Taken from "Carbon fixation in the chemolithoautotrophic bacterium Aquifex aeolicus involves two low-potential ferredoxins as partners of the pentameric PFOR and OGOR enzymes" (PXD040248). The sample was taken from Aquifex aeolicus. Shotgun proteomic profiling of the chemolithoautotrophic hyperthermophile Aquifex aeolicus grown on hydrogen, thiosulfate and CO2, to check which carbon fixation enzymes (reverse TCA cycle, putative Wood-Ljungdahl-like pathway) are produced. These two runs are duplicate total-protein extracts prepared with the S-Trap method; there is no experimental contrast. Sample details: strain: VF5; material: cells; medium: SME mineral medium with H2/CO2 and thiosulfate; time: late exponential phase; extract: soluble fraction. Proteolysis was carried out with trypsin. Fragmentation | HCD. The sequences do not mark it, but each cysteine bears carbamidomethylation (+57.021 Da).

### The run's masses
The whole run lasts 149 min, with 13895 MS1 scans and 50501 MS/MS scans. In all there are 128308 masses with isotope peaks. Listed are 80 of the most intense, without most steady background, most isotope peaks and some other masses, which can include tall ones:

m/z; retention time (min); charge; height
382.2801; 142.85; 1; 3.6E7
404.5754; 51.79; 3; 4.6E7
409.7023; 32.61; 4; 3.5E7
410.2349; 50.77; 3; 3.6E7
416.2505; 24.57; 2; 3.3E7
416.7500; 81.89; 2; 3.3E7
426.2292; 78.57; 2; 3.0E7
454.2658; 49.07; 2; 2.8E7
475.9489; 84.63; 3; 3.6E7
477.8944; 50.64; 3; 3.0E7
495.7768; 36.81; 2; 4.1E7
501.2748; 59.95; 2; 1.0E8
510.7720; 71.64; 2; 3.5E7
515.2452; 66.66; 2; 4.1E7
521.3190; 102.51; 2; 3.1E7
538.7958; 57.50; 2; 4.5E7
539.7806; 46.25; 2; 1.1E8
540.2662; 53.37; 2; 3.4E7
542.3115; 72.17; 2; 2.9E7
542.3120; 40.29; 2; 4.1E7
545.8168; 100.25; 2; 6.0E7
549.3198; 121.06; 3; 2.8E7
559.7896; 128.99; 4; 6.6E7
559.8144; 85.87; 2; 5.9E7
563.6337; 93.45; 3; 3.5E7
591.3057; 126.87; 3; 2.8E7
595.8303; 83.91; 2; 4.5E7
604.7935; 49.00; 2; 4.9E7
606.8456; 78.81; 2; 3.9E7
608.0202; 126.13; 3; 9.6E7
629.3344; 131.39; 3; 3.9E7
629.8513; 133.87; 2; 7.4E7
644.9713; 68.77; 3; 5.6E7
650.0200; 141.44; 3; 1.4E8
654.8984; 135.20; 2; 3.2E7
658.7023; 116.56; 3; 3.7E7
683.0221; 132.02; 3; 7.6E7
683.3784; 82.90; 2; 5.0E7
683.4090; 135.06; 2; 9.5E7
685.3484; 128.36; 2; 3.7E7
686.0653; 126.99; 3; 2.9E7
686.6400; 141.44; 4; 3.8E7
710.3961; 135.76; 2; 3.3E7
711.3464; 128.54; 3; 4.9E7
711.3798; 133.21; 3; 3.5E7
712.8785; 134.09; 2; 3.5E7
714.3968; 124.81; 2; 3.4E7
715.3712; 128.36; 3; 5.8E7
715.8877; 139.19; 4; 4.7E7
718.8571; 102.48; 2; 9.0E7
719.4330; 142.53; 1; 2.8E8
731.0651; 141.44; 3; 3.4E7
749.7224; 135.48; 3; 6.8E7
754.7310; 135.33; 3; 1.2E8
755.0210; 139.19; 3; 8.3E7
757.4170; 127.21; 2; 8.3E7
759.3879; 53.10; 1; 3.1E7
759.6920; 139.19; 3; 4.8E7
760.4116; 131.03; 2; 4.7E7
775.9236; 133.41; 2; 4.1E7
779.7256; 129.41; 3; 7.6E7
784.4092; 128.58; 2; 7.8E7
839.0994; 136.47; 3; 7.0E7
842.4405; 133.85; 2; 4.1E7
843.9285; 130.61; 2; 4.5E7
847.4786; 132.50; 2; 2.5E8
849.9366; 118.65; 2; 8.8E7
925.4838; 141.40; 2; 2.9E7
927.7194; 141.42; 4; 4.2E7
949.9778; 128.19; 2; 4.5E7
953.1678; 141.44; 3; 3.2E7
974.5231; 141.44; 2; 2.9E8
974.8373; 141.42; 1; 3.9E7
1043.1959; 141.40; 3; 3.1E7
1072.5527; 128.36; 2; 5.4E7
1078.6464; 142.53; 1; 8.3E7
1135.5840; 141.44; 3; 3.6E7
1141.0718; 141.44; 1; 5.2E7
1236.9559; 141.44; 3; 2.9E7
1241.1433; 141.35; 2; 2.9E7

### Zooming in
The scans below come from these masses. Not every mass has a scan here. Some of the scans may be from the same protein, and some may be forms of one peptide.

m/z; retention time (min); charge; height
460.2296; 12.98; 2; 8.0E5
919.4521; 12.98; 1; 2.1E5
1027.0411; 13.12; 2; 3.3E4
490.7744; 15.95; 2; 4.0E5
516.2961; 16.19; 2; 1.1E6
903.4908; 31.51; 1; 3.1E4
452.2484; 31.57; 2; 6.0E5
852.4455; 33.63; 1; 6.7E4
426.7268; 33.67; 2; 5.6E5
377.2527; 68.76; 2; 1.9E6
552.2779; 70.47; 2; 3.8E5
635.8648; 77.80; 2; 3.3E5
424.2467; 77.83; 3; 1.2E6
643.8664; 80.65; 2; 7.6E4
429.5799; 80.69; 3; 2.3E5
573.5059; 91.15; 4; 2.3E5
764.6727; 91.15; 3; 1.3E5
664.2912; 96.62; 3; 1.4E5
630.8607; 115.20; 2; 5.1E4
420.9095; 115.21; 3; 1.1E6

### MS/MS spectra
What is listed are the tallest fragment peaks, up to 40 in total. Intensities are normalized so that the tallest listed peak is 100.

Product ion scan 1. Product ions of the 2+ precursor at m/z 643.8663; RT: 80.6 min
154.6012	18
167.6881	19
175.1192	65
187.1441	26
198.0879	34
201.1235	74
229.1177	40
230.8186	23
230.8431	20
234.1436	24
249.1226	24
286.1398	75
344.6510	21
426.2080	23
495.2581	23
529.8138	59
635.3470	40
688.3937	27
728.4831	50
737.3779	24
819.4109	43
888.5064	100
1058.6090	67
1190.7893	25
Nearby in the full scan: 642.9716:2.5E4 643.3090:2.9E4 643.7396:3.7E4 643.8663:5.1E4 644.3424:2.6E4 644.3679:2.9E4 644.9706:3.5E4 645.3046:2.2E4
Candidate: DLGLCQVVVKR - 99%
Source protein: Thiol:disulfide interchange protein (dsbC, O67863)
Labelled peaks: 175.12 -> y1; 728.48 -> y6; 888.51 -> y7; 1058.61 -> y9; 529.81 -> y9^2+; 229.12 -> b2; 286.14 -> b3; 201.12 -> a2; 635.35 -> parent-NH3^2+

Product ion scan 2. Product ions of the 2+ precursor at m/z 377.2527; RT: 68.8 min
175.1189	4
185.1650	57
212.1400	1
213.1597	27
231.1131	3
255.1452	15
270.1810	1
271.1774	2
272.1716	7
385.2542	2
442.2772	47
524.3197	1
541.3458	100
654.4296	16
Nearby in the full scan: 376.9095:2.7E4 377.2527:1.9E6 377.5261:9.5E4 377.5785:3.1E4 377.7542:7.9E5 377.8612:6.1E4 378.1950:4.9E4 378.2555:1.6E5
Candidate: VLVGLPR - 99%
Source protein: Thiol:disulfide interchange protein (dsbC, O67863)
Labelled peaks: 175.12 -> y1; 272.17 -> y2; 385.25 -> y3; 442.28 -> y4; 541.35 -> y5; 271.18 -> y5^2+; 654.43 -> y6; 213.16 -> b2; 255.15 -> y2-NH3; 524.32 -> y5-NH3; 185.17 -> a2; 270.18 -> internal LVG

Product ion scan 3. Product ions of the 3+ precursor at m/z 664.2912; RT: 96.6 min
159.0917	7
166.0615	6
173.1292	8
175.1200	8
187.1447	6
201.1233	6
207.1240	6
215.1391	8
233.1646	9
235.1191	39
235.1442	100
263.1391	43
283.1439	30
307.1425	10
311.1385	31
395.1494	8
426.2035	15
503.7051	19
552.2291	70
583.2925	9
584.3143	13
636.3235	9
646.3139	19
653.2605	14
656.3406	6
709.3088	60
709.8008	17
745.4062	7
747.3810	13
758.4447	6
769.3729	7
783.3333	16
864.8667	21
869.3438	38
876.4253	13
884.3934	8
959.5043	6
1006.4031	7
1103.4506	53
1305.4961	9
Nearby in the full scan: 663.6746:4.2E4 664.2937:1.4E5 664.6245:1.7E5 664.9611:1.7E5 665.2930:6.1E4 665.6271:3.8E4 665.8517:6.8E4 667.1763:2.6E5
Candidate: YVYFISDPHCPYCNR - 99%
Source protein: Thiol:disulfide interchange protein (dsbC, O67863)
Labelled peaks: 175.12 -> y1; 709.31 -> y5; 869.34 -> y6; 1006.40 -> y7; 503.71 -> y7^2+; 1103.45 -> y8; 552.23 -> y8^2+; 1305.50 -> y10; 653.26 -> y10^2+; 709.80 -> y11^2+; 783.33 -> y12^2+; 864.87 -> y13^2+; 263.14 -> b2; 426.20 -> b3; 235.14 -> a2; 173.13 -> internal IS-CO; 201.12 -> internal IS; 207.12 -> internal PH-CO; 235.12 -> internal PH; 283.14 -> internal YF-CO; 311.14 -> internal YF; 395.15 -> internal PHC
Another precursor seems to contribute: RLQEGYECADWYICK [z=3] - 307.14 -> y2; 583.29 -> y4; 584.31 -> b5; 747.38 -> b6; 769.37 -> y5; 876.43 -> b7; 884.39 -> y6

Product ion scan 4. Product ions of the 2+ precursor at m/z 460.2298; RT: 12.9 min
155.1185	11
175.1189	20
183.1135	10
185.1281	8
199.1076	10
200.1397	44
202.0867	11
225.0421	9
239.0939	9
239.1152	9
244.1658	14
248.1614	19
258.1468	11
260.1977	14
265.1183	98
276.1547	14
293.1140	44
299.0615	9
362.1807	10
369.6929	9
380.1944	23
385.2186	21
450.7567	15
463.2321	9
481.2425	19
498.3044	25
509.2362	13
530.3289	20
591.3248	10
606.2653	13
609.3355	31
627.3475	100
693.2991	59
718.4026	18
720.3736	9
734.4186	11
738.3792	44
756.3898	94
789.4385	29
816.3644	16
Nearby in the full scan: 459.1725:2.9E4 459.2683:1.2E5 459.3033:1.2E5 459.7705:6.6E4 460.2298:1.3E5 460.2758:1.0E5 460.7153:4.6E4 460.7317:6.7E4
Candidate: YEELHTK - 99%
Source protein: Thiol:disulfide interchange protein (dsbC, O67863)
Labelled peaks: 248.16 -> y2; 385.22 -> y3; 498.30 -> y4; 627.35 -> y5; 756.39 -> y6; 293.11 -> b2; 609.34 -> y5-H2O; 738.38 -> y6-H2O; 369.69 -> y6-H2O^2+; 265.12 -> a2; 239.12 -> internal HT; 362.18 -> internal ELH-H2O; 380.19 -> internal ELH; 481.24 -> internal ELHT; 509.24 -> internal EELH

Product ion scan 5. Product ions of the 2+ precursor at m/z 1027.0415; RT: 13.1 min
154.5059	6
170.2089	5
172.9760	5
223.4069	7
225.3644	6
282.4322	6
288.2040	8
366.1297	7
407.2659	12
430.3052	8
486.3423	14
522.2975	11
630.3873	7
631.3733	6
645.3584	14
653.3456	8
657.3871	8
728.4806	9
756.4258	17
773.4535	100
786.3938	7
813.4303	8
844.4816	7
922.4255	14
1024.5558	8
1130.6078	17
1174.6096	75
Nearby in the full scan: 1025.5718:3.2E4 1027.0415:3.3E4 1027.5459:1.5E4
Candidate: unidentified

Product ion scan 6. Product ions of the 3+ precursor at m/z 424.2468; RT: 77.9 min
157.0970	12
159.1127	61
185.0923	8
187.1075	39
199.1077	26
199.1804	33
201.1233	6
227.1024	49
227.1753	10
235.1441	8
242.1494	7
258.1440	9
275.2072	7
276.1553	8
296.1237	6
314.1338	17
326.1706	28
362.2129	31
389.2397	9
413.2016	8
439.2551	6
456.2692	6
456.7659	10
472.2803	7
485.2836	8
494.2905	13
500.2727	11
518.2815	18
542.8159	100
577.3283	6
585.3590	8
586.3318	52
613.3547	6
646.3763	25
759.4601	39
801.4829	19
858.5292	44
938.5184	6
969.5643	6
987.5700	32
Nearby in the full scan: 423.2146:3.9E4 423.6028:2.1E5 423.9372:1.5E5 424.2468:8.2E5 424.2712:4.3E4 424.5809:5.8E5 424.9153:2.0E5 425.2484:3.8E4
Candidate: VSPEVLKELEK - 99%
Source protein: Thiol:disulfide interchange protein (dsbC, O67863)
Labelled peaks: 276.16 -> y2; 389.24 -> y3; 518.28 -> y4; 646.38 -> y5; 759.46 -> y6; 858.53 -> y7; 987.57 -> y8; 494.29 -> y8^2+; 542.82 -> y9^2+; 362.21 -> y9^3+; 586.33 -> y10^2+; 187.11 -> b2; 413.20 -> b4; 258.14 -> y2-H2O; 500.27 -> y4-H2O; 969.56 -> y8-H2O; 485.28 -> y8-H2O^2+; 577.33 -> y10-H2O^2+; 159.11 -> a2; 157.10 -> internal SP-CO; 185.09 -> internal SP; 199.11 -> internal PE-CO; 227.10 -> internal PE; 296.12 -> internal SPE-H2O; 314.13 -> internal SPE; 326.17 -> internal PEV; 439.26 -> internal PEVL

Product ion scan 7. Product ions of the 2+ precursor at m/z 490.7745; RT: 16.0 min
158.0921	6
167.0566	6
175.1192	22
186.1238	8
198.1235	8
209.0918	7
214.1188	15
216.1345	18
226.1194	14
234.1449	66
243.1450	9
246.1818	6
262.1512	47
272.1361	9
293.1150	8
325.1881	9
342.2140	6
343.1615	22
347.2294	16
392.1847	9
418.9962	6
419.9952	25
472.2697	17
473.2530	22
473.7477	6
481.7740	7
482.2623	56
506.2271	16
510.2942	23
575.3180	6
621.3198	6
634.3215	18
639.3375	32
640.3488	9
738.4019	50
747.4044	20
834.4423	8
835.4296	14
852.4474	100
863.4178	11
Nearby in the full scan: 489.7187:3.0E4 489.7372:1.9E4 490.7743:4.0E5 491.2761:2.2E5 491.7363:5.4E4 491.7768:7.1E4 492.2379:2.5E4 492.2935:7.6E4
Candidate: KNVEYLSK - 99%
Source protein: Thiol:disulfide interchange protein (dsbC, O67863)
Labelled peaks: 234.14 -> y2; 347.23 -> y3; 510.29 -> y4; 639.34 -> y5; 738.40 -> y6; 852.45 -> y7; 243.15 -> b2; 342.21 -> b3; 634.32 -> b5; 747.40 -> b6; 834.44 -> b7; 216.13 -> y2-H2O; 621.32 -> y5-H2O; 835.43 -> y7-NH3; 226.12 -> b2-NH3; 325.19 -> b3-NH3; 481.77 -> parent-H2O^2+; 482.26 -> parent-NH3^2+; 186.12 -> internal NV-CO; 214.12 -> internal NV; 293.12 -> internal EY; 343.16 -> internal NVE; 392.18 -> internal VEY; 506.23 -> internal NVEY

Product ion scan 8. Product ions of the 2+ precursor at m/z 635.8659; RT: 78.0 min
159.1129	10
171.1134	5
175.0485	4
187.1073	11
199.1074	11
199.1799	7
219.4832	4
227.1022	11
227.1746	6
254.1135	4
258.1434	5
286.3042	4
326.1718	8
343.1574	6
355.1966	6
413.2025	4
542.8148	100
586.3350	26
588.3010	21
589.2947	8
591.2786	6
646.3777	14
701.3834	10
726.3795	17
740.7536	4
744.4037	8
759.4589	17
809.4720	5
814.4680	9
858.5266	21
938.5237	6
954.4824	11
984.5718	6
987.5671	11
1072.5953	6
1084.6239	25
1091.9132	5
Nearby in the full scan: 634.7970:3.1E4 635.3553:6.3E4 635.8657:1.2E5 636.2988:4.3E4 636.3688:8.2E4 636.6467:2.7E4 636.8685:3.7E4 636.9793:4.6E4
Same neutral mass as scan 6, in a different charge state and at about the same time. The peaks in common include that scan's b2, b4, y5, y6, y7, y8, y9^2+ and y10^2+.
Candidate: VSPEVLKELEK - 99%
Source protein: Thiol:disulfide interchange protein (dsbC, O67863)
Labelled peaks: 646.38 -> y5; 759.46 -> y6; 858.53 -> y7; 987.57 -> y8; 1084.62 -> y9; 542.81 -> y9^2+; 586.34 -> y10^2+; 187.11 -> b2; 413.20 -> b4; 258.14 -> y2-H2O; 159.11 -> a2; 199.11 -> internal PE-CO; 227.10 -> internal PE; 326.17 -> internal PEV

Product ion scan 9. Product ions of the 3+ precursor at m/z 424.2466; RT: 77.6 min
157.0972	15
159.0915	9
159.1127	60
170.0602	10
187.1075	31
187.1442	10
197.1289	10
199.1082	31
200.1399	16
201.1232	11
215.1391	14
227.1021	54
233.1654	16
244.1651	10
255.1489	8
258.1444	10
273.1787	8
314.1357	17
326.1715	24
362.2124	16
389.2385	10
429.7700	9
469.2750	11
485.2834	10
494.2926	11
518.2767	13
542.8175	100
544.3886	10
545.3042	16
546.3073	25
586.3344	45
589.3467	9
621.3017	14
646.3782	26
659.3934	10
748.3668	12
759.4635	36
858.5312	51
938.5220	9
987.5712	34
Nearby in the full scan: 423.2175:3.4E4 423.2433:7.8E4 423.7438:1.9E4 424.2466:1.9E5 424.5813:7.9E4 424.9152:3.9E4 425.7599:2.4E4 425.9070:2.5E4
Same precursor as scan 6 and at about the same time. Shared peaks include that scan's y5, y6, y7, y8, y8^2+, y9^2+, y9^3+ and y10^2+.
Candidate: VSPEVLKELEK - 99%
Source protein: Thiol:disulfide interchange protein (dsbC, O67863)
Labelled peaks: 389.24 -> y3; 518.28 -> y4; 646.38 -> y5; 759.46 -> y6; 858.53 -> y7; 429.77 -> y7^2+; 987.57 -> y8; 494.29 -> y8^2+; 542.82 -> y9^2+; 362.21 -> y9^3+; 586.33 -> y10^2+; 187.11 -> b2; 258.14 -> y2-H2O; 485.28 -> y8-H2O^2+; 159.11 -> a2; 199.11 -> internal PE-CO; 227.10 -> internal PE; 314.14 -> internal SPE; 326.17 -> internal PEV

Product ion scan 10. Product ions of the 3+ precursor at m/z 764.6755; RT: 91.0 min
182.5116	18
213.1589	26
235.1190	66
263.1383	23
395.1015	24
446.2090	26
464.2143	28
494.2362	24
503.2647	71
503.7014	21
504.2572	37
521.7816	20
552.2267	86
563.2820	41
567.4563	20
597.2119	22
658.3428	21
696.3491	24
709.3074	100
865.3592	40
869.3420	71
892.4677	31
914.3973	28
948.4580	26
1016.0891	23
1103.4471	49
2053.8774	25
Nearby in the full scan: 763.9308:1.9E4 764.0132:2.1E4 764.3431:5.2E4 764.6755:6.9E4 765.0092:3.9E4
Candidate: GDKYVYFISDPHCPYCNR via the M+1 peak - 90%
Source protein: Thiol:disulfide interchange protein (dsbC, O67863)
Labelled peaks: 709.31 -> y5; 869.34 -> y6; 503.70 -> y7^2+; 1103.45 -> y8; 552.23 -> y8^2+; 914.40 -> y14^2+; 464.21 -> b4; 563.28 -> b5; 235.12 -> internal PH; 263.14 -> internal YV

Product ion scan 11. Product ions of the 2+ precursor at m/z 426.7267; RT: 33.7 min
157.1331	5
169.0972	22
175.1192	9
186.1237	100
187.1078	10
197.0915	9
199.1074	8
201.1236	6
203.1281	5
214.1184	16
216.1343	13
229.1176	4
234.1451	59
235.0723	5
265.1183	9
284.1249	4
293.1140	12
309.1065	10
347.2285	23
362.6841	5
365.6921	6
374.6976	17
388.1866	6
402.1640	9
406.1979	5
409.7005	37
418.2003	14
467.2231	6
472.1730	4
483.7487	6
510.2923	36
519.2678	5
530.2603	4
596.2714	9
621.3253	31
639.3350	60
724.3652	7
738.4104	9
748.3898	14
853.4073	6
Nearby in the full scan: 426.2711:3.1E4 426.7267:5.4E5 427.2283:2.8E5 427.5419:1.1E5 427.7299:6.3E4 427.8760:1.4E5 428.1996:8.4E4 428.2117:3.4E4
Against scan 7, this peptide measures about 128.10 Da lighter. The peaks in common include scan 7's y2, y3, y4, y5 and y6. Moved by the same mass: that scan's b3 to 214.12 (b2 here).
Candidate: NVEYLSK - 99%
Source protein: Thiol:disulfide interchange protein (dsbC, O67863)
Labelled peaks: 234.15 -> y2; 347.23 -> y3; 510.29 -> y4; 639.34 -> y5; 738.41 -> y6; 214.12 -> b2; 216.13 -> y2-H2O; 621.33 -> y5-H2O; 197.09 -> b2-NH3; 186.12 -> a2; 201.12 -> internal LS; 229.12 -> internal VE; 265.12 -> internal EY-CO; 293.11 -> internal EY; 388.19 -> internal EYL-H2O; 406.20 -> internal EYL
Another precursor seems to contribute: NEALEKEYER [z=3] - 175.12 -> y1; 467.22 -> y3; 596.27 -> y4; 724.37 -> y5; 853.41 -> y6

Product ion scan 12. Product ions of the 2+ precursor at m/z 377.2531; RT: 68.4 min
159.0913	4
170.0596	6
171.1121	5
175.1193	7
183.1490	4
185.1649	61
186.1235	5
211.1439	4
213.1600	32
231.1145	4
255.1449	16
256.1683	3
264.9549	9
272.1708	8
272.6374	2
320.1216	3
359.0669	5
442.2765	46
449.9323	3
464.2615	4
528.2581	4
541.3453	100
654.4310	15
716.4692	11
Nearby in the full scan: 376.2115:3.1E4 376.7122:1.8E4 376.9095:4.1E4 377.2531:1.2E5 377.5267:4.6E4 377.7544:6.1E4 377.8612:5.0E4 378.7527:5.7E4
The same precursor as scan 2 and at about the same time. Shared peaks include that scan's b2, y1, y2, y4, y5 and y6.
Candidate: VLVGLPR - 99%
Source protein: Thiol:disulfide interchange protein (dsbC, O67863)
Labelled peaks: 175.12 -> y1; 272.17 -> y2; 442.28 -> y4; 541.35 -> y5; 654.43 -> y6; 213.16 -> b2; 255.14 -> y2-NH3; 185.16 -> a2; 171.11 -> internal GL; 183.15 -> internal LP-CO; 211.14 -> internal LP

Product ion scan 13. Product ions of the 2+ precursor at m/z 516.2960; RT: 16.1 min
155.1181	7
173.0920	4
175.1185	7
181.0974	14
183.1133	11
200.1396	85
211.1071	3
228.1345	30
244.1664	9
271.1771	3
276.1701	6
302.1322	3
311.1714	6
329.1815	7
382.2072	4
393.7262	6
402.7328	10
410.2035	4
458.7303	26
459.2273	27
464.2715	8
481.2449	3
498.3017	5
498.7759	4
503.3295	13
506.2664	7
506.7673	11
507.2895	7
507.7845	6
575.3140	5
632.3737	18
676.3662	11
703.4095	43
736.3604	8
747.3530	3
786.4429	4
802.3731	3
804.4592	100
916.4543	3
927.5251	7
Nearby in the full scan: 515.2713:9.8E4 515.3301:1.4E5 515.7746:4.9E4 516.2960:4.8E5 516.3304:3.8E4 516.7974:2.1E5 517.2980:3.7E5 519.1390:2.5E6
Candidate: NLTAETVRK - 99%
Source protein: Thiol:disulfide interchange protein (dsbC, O67863)
Labelled peaks: 503.33 -> y4; 632.37 -> y5; 703.41 -> y6; 804.46 -> y7; 402.73 -> y7^2+; 228.13 -> b2; 329.18 -> b3; 786.44 -> y7-H2O; 393.73 -> y7-H2O^2+; 211.11 -> b2-NH3; 311.17 -> b3-H2O; 382.21 -> b4-H2O; 200.14 -> a2; 507.29 -> parent-H2O^2+; 507.78 -> parent-NH3^2+; 173.09 -> internal TA; 302.13 -> internal TAE

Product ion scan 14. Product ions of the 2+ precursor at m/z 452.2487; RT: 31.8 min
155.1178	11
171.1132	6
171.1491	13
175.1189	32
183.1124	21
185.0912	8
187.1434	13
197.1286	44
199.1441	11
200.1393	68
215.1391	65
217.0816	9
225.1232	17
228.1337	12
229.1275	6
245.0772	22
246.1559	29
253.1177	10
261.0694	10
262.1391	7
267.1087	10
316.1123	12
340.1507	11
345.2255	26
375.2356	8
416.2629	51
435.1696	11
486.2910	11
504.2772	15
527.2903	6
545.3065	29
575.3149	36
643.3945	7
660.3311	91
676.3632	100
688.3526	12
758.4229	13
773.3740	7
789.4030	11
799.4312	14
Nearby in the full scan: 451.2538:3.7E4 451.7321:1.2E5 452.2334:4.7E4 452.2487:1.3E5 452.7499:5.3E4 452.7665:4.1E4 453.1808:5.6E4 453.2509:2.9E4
Compared with scan 13, the neutral mass is about 128.09 Da lighter. Recurring here: scan 13's b2. Moved by the same mass: that scan's y4 to 375.24 (y3 here), y5 to 504.28 (y4 here), y6 to 575.31 (y5 here), y7 to 676.36 (y6 here).
Candidate: NLTAETVR - 99%
Source protein: Thiol:disulfide interchange protein (dsbC, O67863)
Labelled peaks: 175.12 -> y1; 375.24 -> y3; 504.28 -> y4; 575.31 -> y5; 676.36 -> y6; 228.13 -> b2; 200.14 -> a2
Another precursor seems to contribute: EIDEAVAR [z=2] - 246.16 -> y2; 345.23 -> y3; 416.26 -> y4; 545.31 -> y5; 660.33 -> y6

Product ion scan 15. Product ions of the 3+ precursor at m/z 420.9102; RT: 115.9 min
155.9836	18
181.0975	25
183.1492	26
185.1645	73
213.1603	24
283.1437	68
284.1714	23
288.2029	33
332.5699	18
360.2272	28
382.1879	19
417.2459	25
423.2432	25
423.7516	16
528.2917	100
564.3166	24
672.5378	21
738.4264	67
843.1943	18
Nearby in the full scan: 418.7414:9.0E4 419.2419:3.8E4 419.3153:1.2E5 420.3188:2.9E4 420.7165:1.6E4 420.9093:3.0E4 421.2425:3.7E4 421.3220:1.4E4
Candidate: VIFYPLPFHK - 99%
Source protein: Thiol:disulfide interchange protein (dsbC, O67863)
Labelled peaks: 284.17 -> y2; 528.29 -> y4; 738.43 -> y6; 213.16 -> b2; 360.23 -> b3; 185.16 -> a2; 382.19 -> internal PFH

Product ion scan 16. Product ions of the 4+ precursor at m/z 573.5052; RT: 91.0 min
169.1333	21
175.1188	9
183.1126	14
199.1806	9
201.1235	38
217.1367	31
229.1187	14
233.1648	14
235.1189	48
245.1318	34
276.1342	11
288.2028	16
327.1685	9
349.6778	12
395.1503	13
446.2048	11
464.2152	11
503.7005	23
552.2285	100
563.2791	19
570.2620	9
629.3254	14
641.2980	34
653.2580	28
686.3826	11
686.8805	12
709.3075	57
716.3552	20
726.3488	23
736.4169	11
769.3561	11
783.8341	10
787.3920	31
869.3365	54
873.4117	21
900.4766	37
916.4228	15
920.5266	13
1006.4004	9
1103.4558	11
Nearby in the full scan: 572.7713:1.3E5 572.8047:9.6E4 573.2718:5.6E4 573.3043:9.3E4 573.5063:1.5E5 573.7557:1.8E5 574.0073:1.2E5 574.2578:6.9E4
Compared with scan 3, this peptide measures about 300.14 Da heavier. Recurring here: that scan's y1, y5, y6, y7, y7^2+, y8, y8^2+ and y10^2+. Moved by the same mass: scan 3's b2 to 563.28 (b5 here), b3 to 726.35 (b6 here).
Candidate: GDKYVYFISDPHCPYCNR - 99%
Source protein: Thiol:disulfide interchange protein (dsbC, O67863)
Labelled peaks: 175.12 -> y1; 709.31 -> y5; 869.34 -> y6; 1006.40 -> y7; 503.70 -> y7^2+; 1103.46 -> y8; 552.23 -> y8^2+; 653.26 -> y10^2+; 464.22 -> b4; 563.28 -> b5; 726.35 -> b6; 873.41 -> b7; 446.20 -> b4-H2O; 183.11 -> internal IS-H2O; 201.12 -> internal IS; 235.12 -> internal PH; 395.15 -> internal PHC
Another precursor seems to contribute: EVFQAFM[+15.9949]EK [z=2] - 229.12 -> b2; 570.26 -> y4; 641.30 -> y5; 769.36 -> y6; 916.42 -> y7

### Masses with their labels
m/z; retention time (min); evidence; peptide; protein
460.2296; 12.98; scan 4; YEELHTK; dsbC
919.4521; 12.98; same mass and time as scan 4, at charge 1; YEELHTK; dsbC
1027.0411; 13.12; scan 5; unknown; -
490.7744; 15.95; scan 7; KNVEYLSK; dsbC
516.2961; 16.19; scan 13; NLTAETVRK; dsbC
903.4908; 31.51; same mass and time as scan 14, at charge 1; NLTAETVR; dsbC
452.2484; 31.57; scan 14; NLTAETVR; dsbC
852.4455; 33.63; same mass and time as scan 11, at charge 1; NVEYLSK; dsbC
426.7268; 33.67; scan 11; NVEYLSK; dsbC
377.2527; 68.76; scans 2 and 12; VLVGLPR; dsbC
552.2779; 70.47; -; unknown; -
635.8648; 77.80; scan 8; VSPEVLKELEK; dsbC
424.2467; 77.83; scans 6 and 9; VSPEVLKELEK; dsbC
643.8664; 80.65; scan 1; DLGLCQVVVKR; dsbC
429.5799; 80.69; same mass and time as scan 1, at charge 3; DLGLCQVVVKR; dsbC
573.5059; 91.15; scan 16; GDKYVYFISDPHCPYCNR; dsbC
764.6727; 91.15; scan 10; GDKYVYFISDPHCPYCNR via the M+1 peak; dsbC
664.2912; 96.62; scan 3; YVYFISDPHCPYCNR; dsbC
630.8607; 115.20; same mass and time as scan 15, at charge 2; VIFYPLPFHK; dsbC
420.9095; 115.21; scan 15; VIFYPLPFHK; dsbC

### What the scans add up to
- Scans 1, 2, 3, 4, 6, 7, 8, 9, 10, 11, 12, 13, 14, 15 and 16: 11 peptides of Thiol:disulfide interchange protein (dsbC, O67863). These scans cover residues 46-56, 85-93, 97-107, 116-133, 151-160, 177-183, 199-206 and 222-228 of its 238 residues.